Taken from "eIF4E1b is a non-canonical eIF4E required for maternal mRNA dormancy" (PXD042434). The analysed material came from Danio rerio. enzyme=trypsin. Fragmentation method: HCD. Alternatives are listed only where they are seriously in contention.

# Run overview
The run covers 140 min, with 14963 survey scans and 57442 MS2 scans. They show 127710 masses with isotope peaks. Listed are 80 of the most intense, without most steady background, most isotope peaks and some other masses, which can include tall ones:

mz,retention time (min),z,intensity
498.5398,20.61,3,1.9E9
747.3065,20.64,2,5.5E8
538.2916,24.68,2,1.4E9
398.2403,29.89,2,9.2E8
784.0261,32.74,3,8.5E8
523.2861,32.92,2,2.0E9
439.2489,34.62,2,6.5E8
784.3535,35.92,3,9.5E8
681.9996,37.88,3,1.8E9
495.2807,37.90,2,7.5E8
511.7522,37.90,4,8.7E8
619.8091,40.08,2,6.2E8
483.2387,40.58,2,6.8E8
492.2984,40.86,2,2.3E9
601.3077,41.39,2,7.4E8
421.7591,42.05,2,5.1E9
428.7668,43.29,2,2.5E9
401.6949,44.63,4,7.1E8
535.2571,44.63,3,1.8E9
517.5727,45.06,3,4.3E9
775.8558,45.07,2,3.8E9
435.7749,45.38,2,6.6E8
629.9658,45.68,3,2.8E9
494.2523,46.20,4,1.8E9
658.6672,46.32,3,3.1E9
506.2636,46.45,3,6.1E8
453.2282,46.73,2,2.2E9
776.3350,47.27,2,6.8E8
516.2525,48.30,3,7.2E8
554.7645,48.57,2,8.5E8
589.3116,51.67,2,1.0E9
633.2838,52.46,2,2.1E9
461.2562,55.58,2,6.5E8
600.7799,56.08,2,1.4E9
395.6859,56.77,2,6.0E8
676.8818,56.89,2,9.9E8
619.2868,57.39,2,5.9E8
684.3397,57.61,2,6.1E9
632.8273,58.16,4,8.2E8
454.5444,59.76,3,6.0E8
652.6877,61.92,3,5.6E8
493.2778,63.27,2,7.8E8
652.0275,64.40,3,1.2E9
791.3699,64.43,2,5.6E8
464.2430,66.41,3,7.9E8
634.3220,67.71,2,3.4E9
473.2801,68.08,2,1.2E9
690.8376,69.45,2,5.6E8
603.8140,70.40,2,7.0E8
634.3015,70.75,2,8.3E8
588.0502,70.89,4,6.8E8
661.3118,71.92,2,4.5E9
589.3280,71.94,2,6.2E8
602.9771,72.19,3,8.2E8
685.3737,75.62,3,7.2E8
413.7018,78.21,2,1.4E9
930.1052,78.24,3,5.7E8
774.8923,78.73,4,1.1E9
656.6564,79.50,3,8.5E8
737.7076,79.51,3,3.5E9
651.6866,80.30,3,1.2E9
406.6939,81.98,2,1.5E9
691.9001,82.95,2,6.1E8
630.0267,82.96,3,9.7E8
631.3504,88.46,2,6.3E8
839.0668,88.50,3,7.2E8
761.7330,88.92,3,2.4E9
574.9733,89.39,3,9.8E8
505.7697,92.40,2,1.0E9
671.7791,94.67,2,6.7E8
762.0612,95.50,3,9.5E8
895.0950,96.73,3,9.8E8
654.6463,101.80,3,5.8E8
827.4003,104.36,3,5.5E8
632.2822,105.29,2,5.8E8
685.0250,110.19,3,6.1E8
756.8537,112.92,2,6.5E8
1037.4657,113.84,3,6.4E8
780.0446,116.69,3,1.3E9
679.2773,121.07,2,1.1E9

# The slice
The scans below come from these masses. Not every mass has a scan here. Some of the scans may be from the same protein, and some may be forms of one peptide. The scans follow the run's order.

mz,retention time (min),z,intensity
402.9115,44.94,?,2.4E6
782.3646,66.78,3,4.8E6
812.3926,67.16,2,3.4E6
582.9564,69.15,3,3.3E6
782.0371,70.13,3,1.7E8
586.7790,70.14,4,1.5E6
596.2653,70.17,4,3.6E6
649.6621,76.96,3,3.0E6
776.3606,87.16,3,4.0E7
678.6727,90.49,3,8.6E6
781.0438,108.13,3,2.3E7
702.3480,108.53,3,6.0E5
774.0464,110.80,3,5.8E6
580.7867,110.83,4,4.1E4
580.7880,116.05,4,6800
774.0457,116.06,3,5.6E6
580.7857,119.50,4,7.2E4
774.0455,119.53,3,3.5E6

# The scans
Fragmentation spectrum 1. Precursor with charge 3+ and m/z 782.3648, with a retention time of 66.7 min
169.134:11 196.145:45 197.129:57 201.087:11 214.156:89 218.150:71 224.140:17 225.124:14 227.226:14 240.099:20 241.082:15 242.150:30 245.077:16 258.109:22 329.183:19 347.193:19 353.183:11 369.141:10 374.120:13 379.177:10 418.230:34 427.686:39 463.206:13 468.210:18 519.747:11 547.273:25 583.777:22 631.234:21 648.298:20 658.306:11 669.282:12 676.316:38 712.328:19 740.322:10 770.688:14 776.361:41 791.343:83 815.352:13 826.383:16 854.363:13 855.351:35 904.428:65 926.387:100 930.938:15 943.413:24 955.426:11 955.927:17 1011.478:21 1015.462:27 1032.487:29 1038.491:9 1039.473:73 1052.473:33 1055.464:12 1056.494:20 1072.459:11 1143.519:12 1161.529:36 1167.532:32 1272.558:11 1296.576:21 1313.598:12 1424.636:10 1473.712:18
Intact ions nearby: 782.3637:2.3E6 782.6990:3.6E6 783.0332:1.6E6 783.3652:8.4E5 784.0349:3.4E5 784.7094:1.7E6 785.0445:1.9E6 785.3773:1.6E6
Ions assigned:
m/z 218.15: y2
m/z 347.19: y3
m/z 418.23: y4
m/z 547.27: y5
m/z 676.32: y6
m/z 791.34: y7
m/z 904.43: y8
m/z 1032.49: y9
m/z 1161.53: y10
m/z 1473.71: y13
m/z 1052.47: y18²⁺
m/z 242.15: b2
m/z 379.18: b6²⁺
m/z 943.41: b8
m/z 1056.49: b9
m/z 1313.60: b11
m/z 329.18: y3-H2O
m/z 658.31: y6-H2O
m/z 1015.46: y9-NH3
m/z 1143.52: y10-H2O
m/z 1272.56: y11-NH3
m/z 224.14: b2-H2O
m/z 225.12: b2-NH3
m/z 353.18: b3-H2O
m/z 468.21: b4-H2O
m/z 740.32: b6-NH3
m/z 854.36: b7-H2O
m/z 855.35: b7-NH3
m/z 427.69: b7-H2O²⁺
m/z 926.39: b8-NH3
m/z 463.21: b8-H2O²⁺
m/z 1038.49: b9-H2O
m/z 1039.47: b9-NH3
m/z 519.75: b9-H2O²⁺
m/z 1167.53: b10-NH3
m/z 583.78: b10-H2O²⁺
m/z 1296.58: b11-NH3
m/z 648.30: b11-H2O²⁺
m/z 1424.64: b12-NH3
m/z 712.33: b12-H2O²⁺
m/z 826.38: b14-H2O²⁺
m/z 955.43: b16-H2O²⁺
m/z 955.93: b16-NH3²⁺
m/z 1055.46: b18-H2O²⁺
m/z 214.16: a2
m/z 776.36: precursor-H2O³⁺
m/z 201.09: int(EA)
m/z 240.10: int(QE-H2O)
m/z 245.08: int(ED)
m/z 258.11: int(QE)
m/z 374.12: int(DEE)
Interpretation: QIEDDRN(+0.98)ALQEQLDEEAEAK (prob. 0.95)

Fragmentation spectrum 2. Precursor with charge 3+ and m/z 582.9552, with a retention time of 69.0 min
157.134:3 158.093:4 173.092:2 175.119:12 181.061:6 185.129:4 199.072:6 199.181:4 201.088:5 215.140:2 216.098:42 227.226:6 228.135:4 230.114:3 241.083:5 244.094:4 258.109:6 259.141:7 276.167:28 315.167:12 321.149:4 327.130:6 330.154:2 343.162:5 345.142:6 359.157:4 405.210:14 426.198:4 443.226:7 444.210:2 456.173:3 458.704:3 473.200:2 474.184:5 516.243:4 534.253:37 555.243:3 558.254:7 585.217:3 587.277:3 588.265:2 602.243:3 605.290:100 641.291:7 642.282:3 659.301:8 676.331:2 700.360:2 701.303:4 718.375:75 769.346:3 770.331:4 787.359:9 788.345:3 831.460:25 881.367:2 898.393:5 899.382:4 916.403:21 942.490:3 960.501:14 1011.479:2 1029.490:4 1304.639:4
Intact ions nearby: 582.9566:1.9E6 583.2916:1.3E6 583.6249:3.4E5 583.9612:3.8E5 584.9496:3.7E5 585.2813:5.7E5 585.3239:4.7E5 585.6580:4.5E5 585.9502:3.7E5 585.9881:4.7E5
Ions assigned:
m/z 175.12: y1
m/z 276.17: y2
m/z 405.21: y3
m/z 534.25: y4
m/z 605.29: y5
m/z 718.38: y6
m/z 831.46: y7
m/z 960.50: y8
m/z 1304.64: y11
m/z 216.10: b2
m/z 315.17: b3
m/z 443.23: b4
m/z 558.25: b5
m/z 659.30: b6
m/z 787.36: b7
m/z 916.40: b8
m/z 1029.49: b9
m/z 158.09: y1-NH3
m/z 259.14: y2-NH3
m/z 516.24: y4-H2O
m/z 587.28: y5-H2O
m/z 588.27: y5-NH3
m/z 700.36: y6-H2O
m/z 942.49: y8-H2O
m/z 199.07: b2-NH3
m/z 426.20: b4-NH3
m/z 641.29: b6-H2O
m/z 769.35: b7-H2O
m/z 770.33: b7-NH3
m/z 898.39: b8-H2O
m/z 899.38: b8-NH3
m/z 1011.48: b9-H2O
m/z 157.13: int(LA-CO)
m/z 173.09: int(AE-CO)
m/z 185.13: int(LA)
m/z 201.09: int(AE)
m/z 228.14: int(QV)
m/z 230.11: int(TQ)
m/z 244.09: int(QD)
m/z 258.11: int(QE)
m/z 327.13: int(QDT-H2O)
m/z 343.16: int(VQD)
m/z 345.14: int(QDT)
m/z 359.16: int(TQE)
m/z 444.21: int(VQDT)
m/z 473.20: int(QDTQ)
m/z 474.18: int(DTQE)
Interpretation: SQVQDTQELLAEETR (prob. 0.99)

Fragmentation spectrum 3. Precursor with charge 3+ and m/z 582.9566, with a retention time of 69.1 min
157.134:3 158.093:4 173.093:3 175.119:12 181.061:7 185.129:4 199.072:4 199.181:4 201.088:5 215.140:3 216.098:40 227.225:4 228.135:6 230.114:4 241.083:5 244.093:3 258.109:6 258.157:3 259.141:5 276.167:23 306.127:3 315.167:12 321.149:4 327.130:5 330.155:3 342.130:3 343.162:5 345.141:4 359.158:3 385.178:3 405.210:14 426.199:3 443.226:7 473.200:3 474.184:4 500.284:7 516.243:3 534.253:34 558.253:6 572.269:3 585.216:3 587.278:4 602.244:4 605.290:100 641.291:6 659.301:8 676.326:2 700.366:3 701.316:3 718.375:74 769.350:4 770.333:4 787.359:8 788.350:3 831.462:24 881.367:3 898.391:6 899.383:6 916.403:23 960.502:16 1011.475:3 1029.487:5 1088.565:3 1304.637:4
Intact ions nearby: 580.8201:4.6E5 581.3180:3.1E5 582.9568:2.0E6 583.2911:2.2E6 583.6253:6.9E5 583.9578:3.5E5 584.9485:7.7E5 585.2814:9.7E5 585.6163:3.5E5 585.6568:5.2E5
The same precursor as scan 2 and at about the same time. The peaks in common include that scan's y2, y3, y4, y5, y6, y7, y8 and y11.
Ions assigned:
m/z 175.12: y1
m/z 276.17: y2
m/z 405.21: y3
m/z 534.25: y4
m/z 605.29: y5
m/z 718.38: y6
m/z 831.46: y7
m/z 960.50: y8
m/z 1088.57: y9
m/z 1304.64: y11
m/z 216.10: b2
m/z 315.17: b3
m/z 443.23: b4
m/z 558.25: b5
m/z 659.30: b6
m/z 787.36: b7
m/z 916.40: b8
m/z 1029.49: b9
m/z 158.09: y1-NH3
m/z 258.16: y2-H2O
m/z 259.14: y2-NH3
m/z 516.24: y4-H2O
m/z 587.28: y5-H2O
m/z 700.37: y6-H2O
m/z 199.07: b2-NH3
m/z 426.20: b4-NH3
m/z 641.29: b6-H2O
m/z 769.35: b7-H2O
m/z 770.33: b7-NH3
m/z 898.39: b8-H2O
m/z 899.38: b8-NH3
m/z 1011.48: b9-H2O
m/z 157.13: int(LA-CO)
m/z 173.09: int(AE-CO)
m/z 185.13: int(LA)
m/z 201.09: int(AE)
m/z 228.14: int(QV)
m/z 230.11: int(TQ)
m/z 244.09: int(QD)
m/z 258.11: int(QE)
m/z 327.13: int(QDT-H2O)
m/z 343.16: int(VQD)
m/z 345.14: int(QDT)
m/z 359.16: int(TQE)
m/z 473.20: int(QDTQ)
m/z 474.18: int(DTQE)
Interpretation: SQVQDTQELLAEETR (prob. 0.99)

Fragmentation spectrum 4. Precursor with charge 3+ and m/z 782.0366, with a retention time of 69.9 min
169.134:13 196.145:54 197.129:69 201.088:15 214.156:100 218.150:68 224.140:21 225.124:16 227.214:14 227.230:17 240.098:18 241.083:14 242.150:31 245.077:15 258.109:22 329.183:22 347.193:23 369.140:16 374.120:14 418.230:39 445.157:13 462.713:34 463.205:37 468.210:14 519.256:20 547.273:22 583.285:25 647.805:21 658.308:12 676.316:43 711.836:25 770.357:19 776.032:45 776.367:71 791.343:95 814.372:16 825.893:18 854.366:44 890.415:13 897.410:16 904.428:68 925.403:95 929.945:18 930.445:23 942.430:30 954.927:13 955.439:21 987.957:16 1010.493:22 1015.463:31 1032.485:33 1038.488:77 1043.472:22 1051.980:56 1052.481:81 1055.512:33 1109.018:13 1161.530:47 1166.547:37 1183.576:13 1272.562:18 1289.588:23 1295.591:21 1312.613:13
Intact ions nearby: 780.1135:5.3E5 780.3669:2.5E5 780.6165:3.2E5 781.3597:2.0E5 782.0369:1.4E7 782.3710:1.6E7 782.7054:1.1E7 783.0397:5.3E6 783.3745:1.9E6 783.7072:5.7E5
Against scan 1, this peptide measures about 0.98 Da lighter. The peaks in common include that scan's y3, y4, y5, y6, y7, y8, y9 and y10. Moved by the same mass, divided by the ion's charge: scan 1's b8 to 942.43, b9 to 1055.51, b11 to 1312.61, y18²⁺ to 1051.98.
Ions assigned:
m/z 218.15: y2
m/z 347.19: y3
m/z 418.23: y4
m/z 547.27: y5
m/z 676.32: y6
m/z 791.34: y7
m/z 904.43: y8
m/z 1032.49: y9
m/z 1161.53: y10
m/z 1289.59: y11
m/z 929.95: y16²⁺
m/z 1051.98: y18²⁺
m/z 242.15: b2
m/z 942.43: b8
m/z 1055.51: b9
m/z 1183.58: b10
m/z 1312.61: b11
m/z 329.18: y3-H2O
m/z 658.31: y6-H2O
m/z 1015.46: y9-NH3
m/z 1272.56: y11-NH3
m/z 1043.47: y18-NH3²⁺
m/z 224.14: b2-H2O
m/z 225.12: b2-NH3
m/z 468.21: b4-H2O
m/z 854.37: b7-NH3
m/z 925.40: b8-NH3
m/z 462.71: b8-H2O²⁺
m/z 463.21: b8-NH3²⁺
m/z 1038.49: b9-NH3
m/z 519.26: b9-H2O²⁺
m/z 1166.55: b10-NH3
m/z 583.29: b10-H2O²⁺
m/z 1295.59: b11-NH3
m/z 647.81: b11-H2O²⁺
m/z 711.84: b12-H2O²⁺
m/z 825.89: b14-H2O²⁺
m/z 890.42: b15-H2O²⁺
m/z 954.93: b16-H2O²⁺
m/z 214.16: a2
m/z 776.03: precursor-H2O³⁺
m/z 776.37: precursor-NH3³⁺
m/z 201.09: int(EA)
m/z 240.10: int(QE-H2O)
m/z 245.08: int(ED)
m/z 258.11: int(QE)
m/z 374.12: int(DEE)
m/z 445.16: int(DEEA)
m/z 930.45: y16²⁺ 13C
m/z 1052.48: y18²⁺ 13C
Interpretation: QIEDDRNALQEQLDEEAEAK (prob. 0.99)

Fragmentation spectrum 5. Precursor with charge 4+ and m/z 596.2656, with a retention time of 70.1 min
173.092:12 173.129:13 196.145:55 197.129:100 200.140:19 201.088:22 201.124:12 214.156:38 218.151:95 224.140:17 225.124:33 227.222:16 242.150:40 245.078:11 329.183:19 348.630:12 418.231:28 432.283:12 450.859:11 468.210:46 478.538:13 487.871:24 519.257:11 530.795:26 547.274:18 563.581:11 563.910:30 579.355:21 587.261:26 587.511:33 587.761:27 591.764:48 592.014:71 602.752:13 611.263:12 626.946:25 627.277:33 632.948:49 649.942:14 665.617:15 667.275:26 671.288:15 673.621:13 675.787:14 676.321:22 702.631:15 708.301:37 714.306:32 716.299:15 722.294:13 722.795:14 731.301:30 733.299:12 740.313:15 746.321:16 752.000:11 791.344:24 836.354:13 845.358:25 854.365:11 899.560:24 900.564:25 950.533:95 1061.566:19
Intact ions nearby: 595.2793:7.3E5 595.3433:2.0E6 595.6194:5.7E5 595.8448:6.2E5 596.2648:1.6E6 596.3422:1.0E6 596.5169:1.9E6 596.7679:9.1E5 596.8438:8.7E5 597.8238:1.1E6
Ions assigned: none
Interpretation: unknown

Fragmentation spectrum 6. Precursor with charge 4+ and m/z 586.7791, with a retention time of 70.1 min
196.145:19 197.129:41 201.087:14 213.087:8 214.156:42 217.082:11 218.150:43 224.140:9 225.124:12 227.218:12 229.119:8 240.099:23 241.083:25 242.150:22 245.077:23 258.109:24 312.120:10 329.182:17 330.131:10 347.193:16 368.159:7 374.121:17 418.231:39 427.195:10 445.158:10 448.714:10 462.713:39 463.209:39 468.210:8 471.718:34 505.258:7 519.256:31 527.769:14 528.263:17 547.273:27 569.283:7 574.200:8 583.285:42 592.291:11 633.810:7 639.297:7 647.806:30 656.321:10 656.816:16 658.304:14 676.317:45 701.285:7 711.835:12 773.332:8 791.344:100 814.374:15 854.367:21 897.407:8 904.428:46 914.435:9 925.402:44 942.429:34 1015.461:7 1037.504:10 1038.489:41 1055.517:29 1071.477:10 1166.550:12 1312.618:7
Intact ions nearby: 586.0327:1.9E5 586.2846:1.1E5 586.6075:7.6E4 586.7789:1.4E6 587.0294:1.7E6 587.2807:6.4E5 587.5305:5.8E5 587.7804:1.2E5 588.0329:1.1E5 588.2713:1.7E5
The same neutral mass as scan 4, at another charge and at about the same time. Recurring here: that scan's b11, y2, y3, y4, y5, y6, y7 and y8.
Ions assigned:
m/z 218.15: y2
m/z 347.19: y3
m/z 418.23: y4
m/z 547.27: y5
m/z 676.32: y6
m/z 791.34: y7
m/z 904.43: y8
m/z 242.15: b2
m/z 942.43: b8
m/z 471.72: b8²⁺
m/z 1055.52: b9
m/z 528.26: b9²⁺
m/z 592.29: b10²⁺
m/z 1312.62: b11
m/z 656.82: b11²⁺
m/z 329.18: y3-H2O
m/z 658.30: y6-H2O
m/z 773.33: y7-H2O
m/z 1015.46: y9-NH3
m/z 224.14: b2-H2O
m/z 225.12: b2-NH3
m/z 468.21: b4-H2O
m/z 854.37: b7-NH3
m/z 427.20: b7-H2O²⁺
m/z 925.40: b8-NH3
m/z 462.71: b8-H2O²⁺
m/z 463.21: b8-NH3²⁺
m/z 1037.50: b9-H2O
m/z 1038.49: b9-NH3
m/z 519.26: b9-H2O²⁺
m/z 1166.55: b10-NH3
m/z 583.29: b10-H2O²⁺
m/z 647.81: b11-H2O²⁺
m/z 711.84: b12-H2O²⁺
m/z 214.16: a2
m/z 914.44: a8
m/z 201.09: int(EA)
m/z 217.08: int(ED-CO)
m/z 229.12: int(LD)
m/z 240.10: int(QE-H2O)
m/z 245.08: int(ED)
m/z 258.11: int(QE)
m/z 312.12: int(EEA-H2O)
m/z 330.13: int(EEA)
m/z 374.12: int(DEE)
m/z 445.16: int(DEEA)
Interpretation: QIEDDRNALQEQLDEEAEAK (prob. 0.99)

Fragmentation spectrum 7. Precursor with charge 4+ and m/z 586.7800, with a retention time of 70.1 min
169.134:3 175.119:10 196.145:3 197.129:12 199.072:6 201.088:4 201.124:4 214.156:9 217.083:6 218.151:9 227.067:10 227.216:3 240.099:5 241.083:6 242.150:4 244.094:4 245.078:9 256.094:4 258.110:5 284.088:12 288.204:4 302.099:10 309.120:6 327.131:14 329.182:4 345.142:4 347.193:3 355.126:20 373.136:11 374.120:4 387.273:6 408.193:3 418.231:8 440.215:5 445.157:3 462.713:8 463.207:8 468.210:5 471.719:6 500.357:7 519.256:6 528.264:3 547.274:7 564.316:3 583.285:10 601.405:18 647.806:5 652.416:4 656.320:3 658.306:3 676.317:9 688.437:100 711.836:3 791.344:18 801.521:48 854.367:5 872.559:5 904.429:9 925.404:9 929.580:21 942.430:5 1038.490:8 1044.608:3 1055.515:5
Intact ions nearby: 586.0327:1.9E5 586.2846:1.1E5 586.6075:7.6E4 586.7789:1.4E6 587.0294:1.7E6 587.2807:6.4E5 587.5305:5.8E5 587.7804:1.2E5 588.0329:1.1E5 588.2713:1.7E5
The same neutral mass as scan 4, in a different charge state and at about the same time. Recurring here: that scan's b9, y2, y3, y4, y5, y6, y7 and y8.
Ions assigned:
m/z 218.15: y2
m/z 347.19: y3
m/z 418.23: y4
m/z 547.27: y5
m/z 676.32: y6
m/z 791.34: y7
m/z 904.43: y8
m/z 242.15: b2
m/z 942.43: b8
m/z 471.72: b8²⁺
m/z 1055.52: b9
m/z 528.26: b9²⁺
m/z 201.12: y2-NH3
m/z 329.18: y3-H2O
m/z 658.31: y6-H2O
m/z 468.21: b4-H2O
m/z 854.37: b7-NH3
m/z 925.40: b8-NH3
m/z 462.71: b8-H2O²⁺
m/z 463.21: b8-NH3²⁺
m/z 1038.49: b9-NH3
m/z 519.26: b9-H2O²⁺
m/z 583.29: b10-H2O²⁺
m/z 647.81: b11-H2O²⁺
m/z 711.84: b12-H2O²⁺
m/z 214.16: a2
m/z 374.12: int(DEE)
m/z 445.16: int(DEEA)
Interpretation: QIEDDRNALQEQLDEEAEAK (prob. 0.99)
Probable co-eluting peptide: EDGAISTLVIR (2+, m/z 587.33): y1 175.12, b2 245.08, y2 288.20, b3 302.10, b4 373.14, y3 387.27, y4 500.36, y5 601.41, y6 688.44, y7 801.52, y8 872.56, y9 929.58, y10 1044.61

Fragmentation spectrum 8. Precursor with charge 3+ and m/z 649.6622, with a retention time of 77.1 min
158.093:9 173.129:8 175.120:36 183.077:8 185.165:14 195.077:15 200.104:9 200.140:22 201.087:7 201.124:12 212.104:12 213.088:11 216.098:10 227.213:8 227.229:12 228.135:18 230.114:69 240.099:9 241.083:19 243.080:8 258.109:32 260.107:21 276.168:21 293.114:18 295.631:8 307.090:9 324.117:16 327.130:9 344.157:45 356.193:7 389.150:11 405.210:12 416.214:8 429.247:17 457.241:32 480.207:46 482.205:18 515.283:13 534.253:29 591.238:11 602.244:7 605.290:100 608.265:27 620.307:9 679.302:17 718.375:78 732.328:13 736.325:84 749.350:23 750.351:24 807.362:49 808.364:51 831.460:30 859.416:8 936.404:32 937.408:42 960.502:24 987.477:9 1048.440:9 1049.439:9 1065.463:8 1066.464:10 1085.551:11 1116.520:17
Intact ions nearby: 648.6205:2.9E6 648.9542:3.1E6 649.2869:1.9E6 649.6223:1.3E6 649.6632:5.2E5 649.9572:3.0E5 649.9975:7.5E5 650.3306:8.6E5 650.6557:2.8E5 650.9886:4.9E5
Compared with scan 3, the neutral mass is about 200.12 Da heavier. The peaks in common include that scan's y1, y2, y3, y4, y5, y6, y7 and y8. Shifted by that mass: that scan's b2 to 416.21 (b4 here), b3 to 515.28 (b5 here), b6 to 859.42 (b8 here), b7 to 987.48 (b9 here), b8 to 1116.52 (b10 here).
Ions assigned:
m/z 175.12: y1
m/z 276.17: y2
m/z 405.21: y3
m/z 534.25: y4
m/z 605.29: y5
m/z 718.38: y6
m/z 831.46: y7
m/z 960.50: y8
m/z 201.12: b2
m/z 416.21: b4
m/z 515.28: b5
m/z 859.42: b8
m/z 987.48: b9
m/z 1116.52: b10
m/z 158.09: y1-NH3
m/z 173.13: a2
m/z 356.19: int(QVQ)
Interpretation: LSSQVQDTQELLAEETR (prob. 0.99)

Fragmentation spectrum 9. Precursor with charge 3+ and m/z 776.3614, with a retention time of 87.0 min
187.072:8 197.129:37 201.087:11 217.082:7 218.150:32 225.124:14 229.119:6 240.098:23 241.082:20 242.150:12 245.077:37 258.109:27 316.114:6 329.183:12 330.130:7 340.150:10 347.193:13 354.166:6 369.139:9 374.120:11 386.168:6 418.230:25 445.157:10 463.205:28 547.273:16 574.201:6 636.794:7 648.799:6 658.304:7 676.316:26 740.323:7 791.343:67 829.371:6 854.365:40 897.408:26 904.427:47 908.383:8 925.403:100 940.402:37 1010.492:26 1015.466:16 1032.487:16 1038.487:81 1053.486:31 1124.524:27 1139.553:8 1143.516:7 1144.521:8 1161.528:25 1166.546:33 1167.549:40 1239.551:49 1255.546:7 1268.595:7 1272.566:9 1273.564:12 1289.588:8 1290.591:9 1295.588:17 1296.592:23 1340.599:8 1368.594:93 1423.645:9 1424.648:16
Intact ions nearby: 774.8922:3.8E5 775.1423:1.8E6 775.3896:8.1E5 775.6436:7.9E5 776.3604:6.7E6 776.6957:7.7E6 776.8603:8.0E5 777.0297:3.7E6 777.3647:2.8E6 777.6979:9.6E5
Relative to scan 6, the neutral mass is about 17.02 Da lighter. Shared peaks include scan 6's y2, y3, y4, y5, y6, y7 and y8. Shifted by that mass, divided by the ion's charge: that scan's b2 to 225.12, b8 to 925.40, b8²⁺ to 463.21, b9 to 1038.49, b11 to 1295.59.
Ions assigned:
m/z 218.15: y2
m/z 347.19: y3
m/z 418.23: y4
m/z 547.27: y5
m/z 676.32: y6
m/z 791.34: y7
m/z 904.43: y8
m/z 1032.49: y9
m/z 1161.53: y10
m/z 1289.59: y11
m/z 225.12: b2
m/z 354.17: b3
m/z 740.32: b6
m/z 854.37: b7
m/z 925.40: b8
m/z 463.21: b8²⁺
m/z 1038.49: b9
m/z 1166.55: b10
m/z 1295.59: b11
m/z 1423.65: b12
m/z 329.18: y3-H2O
m/z 658.30: y6-H2O
m/z 1015.47: y9-NH3
m/z 1143.52: y10-H2O
m/z 1272.57: y11-NH3
m/z 908.38: b8-NH3
m/z 197.13: a2
m/z 897.41: a8
m/z 1010.49: a9
m/z 201.09: int(EA)
m/z 217.08: int(ED-CO)
m/z 229.12: int(LD)
m/z 240.10: int(QE-H2O)
m/z 242.15: int(LQ)
m/z 245.08: int(ED)
m/z 258.11: int(QE)
m/z 330.13: int(EEA)
m/z 374.12: int(DEE)
m/z 386.17: int(QEQ)
m/z 445.16: int(DEEA)
m/z 1144.52: y10-H2O 13C
m/z 1167.55: b10 13C
m/z 1273.56: y11-NH3 13C
m/z 1290.59: y11 13C
m/z 1296.59: b11 13C
m/z 1424.65: b12 13C
Interpretation: (-17.03)-QIEDDRNALQEQLDEEAEAK (prob. 0.99)

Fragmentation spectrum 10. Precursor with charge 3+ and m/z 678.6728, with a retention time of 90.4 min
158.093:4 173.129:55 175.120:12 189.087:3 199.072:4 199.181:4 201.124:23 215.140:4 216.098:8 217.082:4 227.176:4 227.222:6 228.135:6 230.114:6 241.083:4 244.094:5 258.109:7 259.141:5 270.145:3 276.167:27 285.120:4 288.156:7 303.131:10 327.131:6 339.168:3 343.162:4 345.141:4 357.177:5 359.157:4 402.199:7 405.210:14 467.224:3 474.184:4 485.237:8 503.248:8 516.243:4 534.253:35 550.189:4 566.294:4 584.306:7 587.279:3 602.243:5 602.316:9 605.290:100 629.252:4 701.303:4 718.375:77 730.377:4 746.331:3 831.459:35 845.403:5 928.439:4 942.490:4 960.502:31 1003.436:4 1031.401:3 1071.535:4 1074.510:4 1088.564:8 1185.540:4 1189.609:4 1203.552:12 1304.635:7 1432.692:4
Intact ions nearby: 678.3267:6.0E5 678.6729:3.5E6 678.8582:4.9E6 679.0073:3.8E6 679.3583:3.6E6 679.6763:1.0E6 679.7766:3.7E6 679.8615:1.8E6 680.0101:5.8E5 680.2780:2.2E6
Relative to scan 8, the neutral mass is about 87.03 Da heavier. Shared peaks include that scan's y1, y2, y3, y4, y5, y6, y7 and y8. Moved by the same mass: that scan's b2 to 288.16 (b3 here), b4 to 503.25 (b5 here), b5 to 602.32 (b6 here), b9 to 1074.51 (b10 here), b10 to 1203.55 (b11 here).
Ions assigned:
m/z 175.12: y1
m/z 276.17: y2
m/z 405.21: y3
m/z 534.25: y4
m/z 605.29: y5
m/z 718.38: y6
m/z 831.46: y7
m/z 960.50: y8
m/z 1088.56: y9
m/z 1189.61: y10
m/z 1304.64: y11
m/z 1432.69: y12
m/z 201.12: b2
m/z 288.16: b3
m/z 503.25: b5
m/z 602.32: b6
m/z 730.38: b7
m/z 845.40: b8
m/z 1074.51: b10
m/z 1203.55: b11
m/z 158.09: y1-NH3
m/z 259.14: y2-NH3
m/z 516.24: y4-H2O
m/z 587.28: y5-H2O
m/z 942.49: y8-H2O
m/z 1071.54: y9-NH3
m/z 270.15: b3-H2O
m/z 357.18: b4-H2O
m/z 485.24: b5-H2O
m/z 584.31: b6-H2O
m/z 928.44: b9-H2O
m/z 1185.54: b11-H2O
m/z 173.13: a2
m/z 189.09: int(DT-CO)
m/z 199.07: int(DT-H2O)
m/z 199.18: int(LL-CO)
m/z 216.10: int(SQ)
m/z 217.08: int(DT)
m/z 227.18: int(LL)
m/z 228.14: int(QV)
m/z 230.11: int(TQ)
m/z 244.09: int(QD)
m/z 258.11: int(QE)
m/z 285.12: int(SSQ-H2O)
m/z 303.13: int(SSQ)
m/z 327.13: int(QDT-H2O)
m/z 343.16: int(VQD)
m/z 345.14: int(QDT)
m/z 359.16: int(TQE)
m/z 402.20: int(SSQV)
m/z 474.18: int(DTQE)
Interpretation: SLSSQVQDTQELLAEETR (prob. 0.99)

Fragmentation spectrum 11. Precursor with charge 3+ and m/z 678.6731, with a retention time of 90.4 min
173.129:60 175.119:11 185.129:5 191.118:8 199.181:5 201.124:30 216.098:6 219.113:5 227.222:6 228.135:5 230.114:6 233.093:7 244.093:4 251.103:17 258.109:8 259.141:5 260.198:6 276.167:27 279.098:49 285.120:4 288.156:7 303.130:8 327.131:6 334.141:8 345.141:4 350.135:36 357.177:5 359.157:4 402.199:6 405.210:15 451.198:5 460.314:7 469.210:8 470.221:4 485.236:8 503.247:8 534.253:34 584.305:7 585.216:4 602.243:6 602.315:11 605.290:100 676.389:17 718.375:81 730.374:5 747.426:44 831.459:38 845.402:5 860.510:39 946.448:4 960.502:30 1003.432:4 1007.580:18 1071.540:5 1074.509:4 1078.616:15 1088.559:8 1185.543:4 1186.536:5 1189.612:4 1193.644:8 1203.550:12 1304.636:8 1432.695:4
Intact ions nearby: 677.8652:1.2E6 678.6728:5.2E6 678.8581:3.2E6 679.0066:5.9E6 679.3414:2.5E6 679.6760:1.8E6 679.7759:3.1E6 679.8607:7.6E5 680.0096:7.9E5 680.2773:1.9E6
The same precursor as scan 10 and at about the same time. The peaks in common include scan 10's y5, y6, y7, y8, y9, y10, y11 and y12.
Ions assigned:
m/z 175.12: y1
m/z 276.17: y2
m/z 405.21: y3
m/z 534.25: y4
m/z 605.29: y5
m/z 718.38: y6
m/z 831.46: y7
m/z 960.50: y8
m/z 1088.56: y9
m/z 1189.61: y10
m/z 1304.64: y11
m/z 1432.70: y12
m/z 201.12: b2
m/z 288.16: b3
m/z 503.25: b5
m/z 602.32: b6
m/z 730.37: b7
m/z 845.40: b8
m/z 946.45: b9
m/z 1074.51: b10
m/z 1203.55: b11
m/z 259.14: y2-NH3
m/z 1071.54: y9-NH3
m/z 357.18: b4-H2O
m/z 485.24: b5-H2O
m/z 584.31: b6-H2O
m/z 1185.54: b11-H2O
m/z 173.13: a2
m/z 185.13: int(LA)
m/z 216.10: int(SQ)
m/z 228.14: int(QV)
m/z 230.11: int(TQ)
m/z 244.09: int(QD)
m/z 258.11: int(QE)
m/z 285.12: int(SSQ-H2O)
m/z 303.13: int(SSQ)
m/z 327.13: int(QDT-H2O)
m/z 345.14: int(QDT)
m/z 359.16: int(TQE)
m/z 402.20: int(SSQV)
m/z 1186.54: b11-H2O 13C
Interpretation: SLSSQVQDTQELLAEETR (prob. 0.99)

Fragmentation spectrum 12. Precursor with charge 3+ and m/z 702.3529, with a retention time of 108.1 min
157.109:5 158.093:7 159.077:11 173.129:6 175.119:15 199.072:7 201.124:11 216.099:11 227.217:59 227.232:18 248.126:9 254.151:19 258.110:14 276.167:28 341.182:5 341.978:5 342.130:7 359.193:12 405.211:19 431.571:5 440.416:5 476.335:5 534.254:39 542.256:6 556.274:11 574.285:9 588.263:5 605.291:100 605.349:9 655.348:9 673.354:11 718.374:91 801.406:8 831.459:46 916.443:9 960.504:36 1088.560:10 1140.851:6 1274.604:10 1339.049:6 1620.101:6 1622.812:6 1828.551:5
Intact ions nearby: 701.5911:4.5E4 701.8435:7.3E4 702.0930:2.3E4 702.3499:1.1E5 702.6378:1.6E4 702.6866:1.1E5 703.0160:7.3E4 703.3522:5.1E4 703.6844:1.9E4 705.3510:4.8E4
Relative to scan 11, this peptide measures about 71.04 Da heavier. Shared peaks include that scan's y2, y3, y4, y5, y6, y7, y8 and y9. Shifted by that mass: that scan's b3 to 359.19 (b4 here), b5 to 574.29 (b6 here), b6 to 673.35 (b7 here), b7 to 801.41 (b8 here), b8 to 916.44 (b9 here).
Ions assigned:
m/z 175.12: y1
m/z 276.17: y2
m/z 405.21: y3
m/z 534.25: y4
m/z 605.29: y5
m/z 718.37: y6
m/z 831.46: y7
m/z 960.50: y8
m/z 1088.56: y9
m/z 159.08: b2
m/z 359.19: b4
m/z 574.29: b6
m/z 673.35: b7
m/z 801.41: b8
m/z 916.44: b9
m/z 157.11: y1-H2O
m/z 158.09: y1-NH3
m/z 588.26: y5-NH3
m/z 254.15: b3-H2O
m/z 341.18: b4-H2O
m/z 556.27: b6-H2O
m/z 655.35: b7-H2O
m/z 173.13: int(SL-CO)
m/z 201.12: int(SL)
m/z 216.10: int(SQ)
m/z 258.11: int(QE)
Interpretation: ASLSSQVQDTQELLAEETR (prob. 0.99)

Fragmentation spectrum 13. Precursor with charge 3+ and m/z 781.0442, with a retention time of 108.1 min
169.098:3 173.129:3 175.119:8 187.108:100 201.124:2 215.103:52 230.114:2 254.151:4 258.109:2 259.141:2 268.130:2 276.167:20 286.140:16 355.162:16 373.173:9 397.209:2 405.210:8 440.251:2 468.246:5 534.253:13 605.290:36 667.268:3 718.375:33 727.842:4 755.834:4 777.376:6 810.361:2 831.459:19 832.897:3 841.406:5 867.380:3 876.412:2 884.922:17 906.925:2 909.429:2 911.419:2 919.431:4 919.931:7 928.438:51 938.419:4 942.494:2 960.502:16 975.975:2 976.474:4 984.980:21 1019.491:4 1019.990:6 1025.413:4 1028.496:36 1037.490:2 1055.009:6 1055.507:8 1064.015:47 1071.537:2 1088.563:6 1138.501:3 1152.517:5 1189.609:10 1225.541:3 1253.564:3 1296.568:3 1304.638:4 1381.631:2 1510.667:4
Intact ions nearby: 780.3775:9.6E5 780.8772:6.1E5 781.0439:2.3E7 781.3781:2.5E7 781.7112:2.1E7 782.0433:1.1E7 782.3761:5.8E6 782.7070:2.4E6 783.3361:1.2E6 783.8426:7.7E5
Ions assigned: none
Interpretation: no confident match

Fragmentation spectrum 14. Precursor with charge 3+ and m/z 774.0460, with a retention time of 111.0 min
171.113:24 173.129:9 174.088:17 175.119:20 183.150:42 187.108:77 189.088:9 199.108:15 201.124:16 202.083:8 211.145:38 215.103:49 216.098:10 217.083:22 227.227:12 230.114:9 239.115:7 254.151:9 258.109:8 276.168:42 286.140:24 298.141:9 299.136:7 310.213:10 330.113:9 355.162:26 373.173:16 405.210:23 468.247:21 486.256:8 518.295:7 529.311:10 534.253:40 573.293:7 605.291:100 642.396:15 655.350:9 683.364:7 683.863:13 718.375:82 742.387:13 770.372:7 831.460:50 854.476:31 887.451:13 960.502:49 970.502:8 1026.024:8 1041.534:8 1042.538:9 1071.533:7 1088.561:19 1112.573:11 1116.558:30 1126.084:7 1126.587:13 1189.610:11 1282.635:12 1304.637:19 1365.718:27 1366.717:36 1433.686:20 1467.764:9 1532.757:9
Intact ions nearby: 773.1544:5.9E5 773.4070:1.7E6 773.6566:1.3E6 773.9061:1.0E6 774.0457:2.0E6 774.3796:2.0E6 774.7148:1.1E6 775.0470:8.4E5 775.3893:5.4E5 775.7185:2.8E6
Relative to scan 12, this peptide measures about 215.08 Da heavier. Recurring here: that scan's y2, y3, y4, y5, y6, y7, y8 and y9.
Ions assigned:
m/z 175.12: y1
m/z 276.17: y2
m/z 405.21: y3
m/z 534.25: y4
m/z 605.29: y5
m/z 718.38: y6
m/z 831.46: y7
m/z 960.50: y8
m/z 1088.56: y9
m/z 1189.61: y10
m/z 1304.64: y11
m/z 1433.69: y12
m/z 1532.76: y13
m/z 215.10: b2
m/z 286.14: b3
m/z 373.17: b4
m/z 486.26: b5
m/z 573.29: b6
m/z 887.45: b9
m/z 1071.53: y9-NH3
m/z 355.16: b4-H2O
m/z 468.25: b5-H2O
m/z 770.37: b8-H2O
m/z 187.11: a2
m/z 171.11: int(VA)
m/z 173.13: int(SL-CO)
m/z 189.09: int(DT-CO)
m/z 201.12: int(SL)
m/z 216.10: int(SQ)
m/z 217.08: int(DT)
m/z 230.11: int(TQ)
m/z 258.11: int(QE)
Interpretation: DVASLSSQVQ(+0.98)DTQELLAEETR (prob. 0.98)

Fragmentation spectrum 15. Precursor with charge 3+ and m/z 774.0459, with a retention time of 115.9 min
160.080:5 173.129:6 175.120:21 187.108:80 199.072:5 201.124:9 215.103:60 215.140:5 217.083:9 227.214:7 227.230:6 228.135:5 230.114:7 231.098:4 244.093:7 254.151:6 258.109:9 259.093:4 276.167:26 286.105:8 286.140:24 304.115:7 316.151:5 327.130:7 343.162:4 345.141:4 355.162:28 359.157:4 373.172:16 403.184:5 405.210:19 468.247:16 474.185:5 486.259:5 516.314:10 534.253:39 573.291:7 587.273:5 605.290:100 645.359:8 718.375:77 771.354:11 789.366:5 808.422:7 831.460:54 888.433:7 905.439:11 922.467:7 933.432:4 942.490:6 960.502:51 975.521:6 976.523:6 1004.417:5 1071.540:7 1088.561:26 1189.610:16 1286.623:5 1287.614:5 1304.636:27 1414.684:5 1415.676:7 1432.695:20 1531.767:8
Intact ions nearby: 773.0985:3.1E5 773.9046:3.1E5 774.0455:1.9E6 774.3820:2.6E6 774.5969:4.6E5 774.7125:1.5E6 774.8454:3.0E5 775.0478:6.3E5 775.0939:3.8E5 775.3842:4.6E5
The same precursor as scan 14, but 5 min later. A modification may sit on another residue here, which would move the fragments between the two sites. Recurring here: scan 14's y4, y5, y6, y7, y8, y9, y10 and y11.
Ions assigned:
m/z 175.12: y1
m/z 276.17: y2
m/z 405.21: y3
m/z 534.25: y4
m/z 605.29: y5
m/z 718.38: y6
m/z 831.46: y7
m/z 960.50: y8
m/z 1088.56: y9
m/z 1189.61: y10
m/z 1304.64: y11
m/z 1432.70: y12
m/z 1531.77: y13
m/z 215.10: b2
m/z 286.14: b3
m/z 373.17: b4
m/z 486.26: b5
m/z 573.29: b6
m/z 789.37: b8
m/z 888.43: b9
m/z 942.49: y8-H2O
m/z 1071.54: y9-NH3
m/z 1286.62: y11-H2O
m/z 1287.61: y11-NH3
m/z 1414.68: y12-H2O
m/z 1415.68: y12-NH3
m/z 355.16: b4-H2O
m/z 468.25: b5-H2O
m/z 771.35: b8-H2O
m/z 187.11: a2
m/z 173.13: int(SL-CO)
m/z 199.07: int(SQ(+0.98)-H2O)
m/z 201.12: int(SL)
m/z 217.08: int(SQ(+0.98))
m/z 228.14: int(VQ)
m/z 230.11: int(TQ)
m/z 231.10: int(ET)
m/z 244.09: int(QD)
m/z 258.11: int(QE)
m/z 259.09: int(EE)
m/z 286.11: int(SSQ(+0.98)-H2O)
m/z 304.12: int(SSQ(+0.98))
m/z 316.15: int(SQ(+0.98)V)
m/z 327.13: int(QDT-H2O)
m/z 343.16: int(VQD)
m/z 345.14: int(QDT)
m/z 359.16: int(TQE)
m/z 403.18: int(SSQ(+0.98)V)
m/z 474.19: int(DTQE)
Interpretation: DVASLSSQ(+0.98)VQDTQELLAEETR (prob. 0.95)

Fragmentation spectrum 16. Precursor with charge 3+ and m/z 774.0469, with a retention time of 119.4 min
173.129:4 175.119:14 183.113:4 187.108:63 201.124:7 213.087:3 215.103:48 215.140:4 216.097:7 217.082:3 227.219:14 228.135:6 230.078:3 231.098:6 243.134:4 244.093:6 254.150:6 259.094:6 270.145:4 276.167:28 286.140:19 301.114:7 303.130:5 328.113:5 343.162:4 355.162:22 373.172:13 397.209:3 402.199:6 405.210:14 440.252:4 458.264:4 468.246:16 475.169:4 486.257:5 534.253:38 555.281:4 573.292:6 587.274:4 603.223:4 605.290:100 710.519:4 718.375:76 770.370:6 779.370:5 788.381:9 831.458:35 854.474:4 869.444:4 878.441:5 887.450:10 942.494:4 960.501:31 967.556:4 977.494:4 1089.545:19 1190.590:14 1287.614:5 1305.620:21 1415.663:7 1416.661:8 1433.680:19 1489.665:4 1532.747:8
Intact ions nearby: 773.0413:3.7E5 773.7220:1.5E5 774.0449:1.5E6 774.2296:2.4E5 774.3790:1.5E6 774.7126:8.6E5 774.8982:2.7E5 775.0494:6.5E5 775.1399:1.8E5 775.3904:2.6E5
The same precursor as scan 14, but 8 min later. A modification may sit on another residue here, which would move the fragments between the two sites. The peaks in common include scan 14's y3, y4, y5, y6, y7, y8, y12 and y13.
Ions assigned:
m/z 175.12: y1
m/z 276.17: y2
m/z 405.21: y3
m/z 534.25: y4
m/z 605.29: y5
m/z 718.38: y6
m/z 831.46: y7
m/z 960.50: y8
m/z 1089.55: y9
m/z 1190.59: y10
m/z 1305.62: y11
m/z 1433.68: y12
m/z 1532.75: y13
m/z 215.10: b2
m/z 286.14: b3
m/z 373.17: b4
m/z 486.26: b5
m/z 573.29: b6
m/z 788.38: b8
m/z 887.45: b9
m/z 1489.67: b14
m/z 587.27: y5-H2O
m/z 942.49: y8-H2O
m/z 1287.61: y11-H2O
m/z 1415.66: y12-H2O
m/z 1416.66: y12-NH3
m/z 355.16: b4-H2O
m/z 468.25: b5-H2O
m/z 555.28: b6-H2O
m/z 770.37: b8-H2O
m/z 869.44: b9-H2O
m/z 187.11: a2
m/z 458.26: a5
m/z 173.13: int(SL-CO)
m/z 183.11: int(SL-H2O)
m/z 201.12: int(SL)
m/z 213.09: int(TQ(+0.98)-H2O)
m/z 215.14: int(EL-CO)
m/z 216.10: int(SQ)
m/z 217.08: int(DT)
m/z 228.14: int(QV)
m/z 231.10: int(TQ(+0.98))
m/z 243.13: int(EL)
m/z 244.09: int(QD)
m/z 259.09: int(Q(+0.98)E)
m/z 303.13: int(SSQ)
m/z 343.16: int(VQD)
m/z 402.20: int(SSQV)
m/z 475.17: int(DTQ(+0.98)E)
Interpretation: DVASLSSQVQDTQ(+0.98)ELLAEETR (prob. 0.99)

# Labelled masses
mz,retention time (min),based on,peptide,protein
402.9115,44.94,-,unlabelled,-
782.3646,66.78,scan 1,QIEDDRN(+0.98)ALQEQLDEEAEAK,myh11a
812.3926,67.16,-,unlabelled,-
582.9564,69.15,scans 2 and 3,SQVQDTQELLAEETR,myh11a
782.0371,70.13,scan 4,QIEDDRNALQEQLDEEAEAK,myh11a
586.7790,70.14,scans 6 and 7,QIEDDRNALQEQLDEEAEAK,myh11a
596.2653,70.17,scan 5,unlabelled,-
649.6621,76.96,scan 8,LSSQVQDTQELLAEETR,myh11a
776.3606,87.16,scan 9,(-17.03)-QIEDDRNALQEQLDEEAEAK,myh11a
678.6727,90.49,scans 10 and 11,SLSSQVQDTQELLAEETR,myh11a
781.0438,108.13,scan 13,unlabelled,-
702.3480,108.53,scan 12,ASLSSQVQDTQELLAEETR,myh11a
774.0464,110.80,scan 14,DVASLSSQVQ(+0.98)DTQELLAEETR,myh11a
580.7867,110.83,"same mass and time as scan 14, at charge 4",DVASLSSQVQ(+0.98)DTQELLAEETR,myh11a
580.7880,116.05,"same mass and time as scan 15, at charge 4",DVASLSSQ(+0.98)VQDTQELLAEETR,myh11a
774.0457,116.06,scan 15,DVASLSSQ(+0.98)VQDTQELLAEETR,myh11a
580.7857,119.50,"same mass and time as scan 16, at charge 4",DVASLSSQVQDTQ(+0.98)ELLAEETR,myh11a
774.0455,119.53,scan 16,DVASLSSQVQDTQ(+0.98)ELLAEETR,myh11a

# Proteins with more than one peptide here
- Scans 1, 2, 3, 4, 6, 7, 8, 9, 10, 11, 12, 14, 15 and 16: 6 peptides of Myosin-11a isoform X1 (myh11a, A0A8M9QFE6). These scans cover residues 1316-1336 and 1347-1366 of its 1983 residues.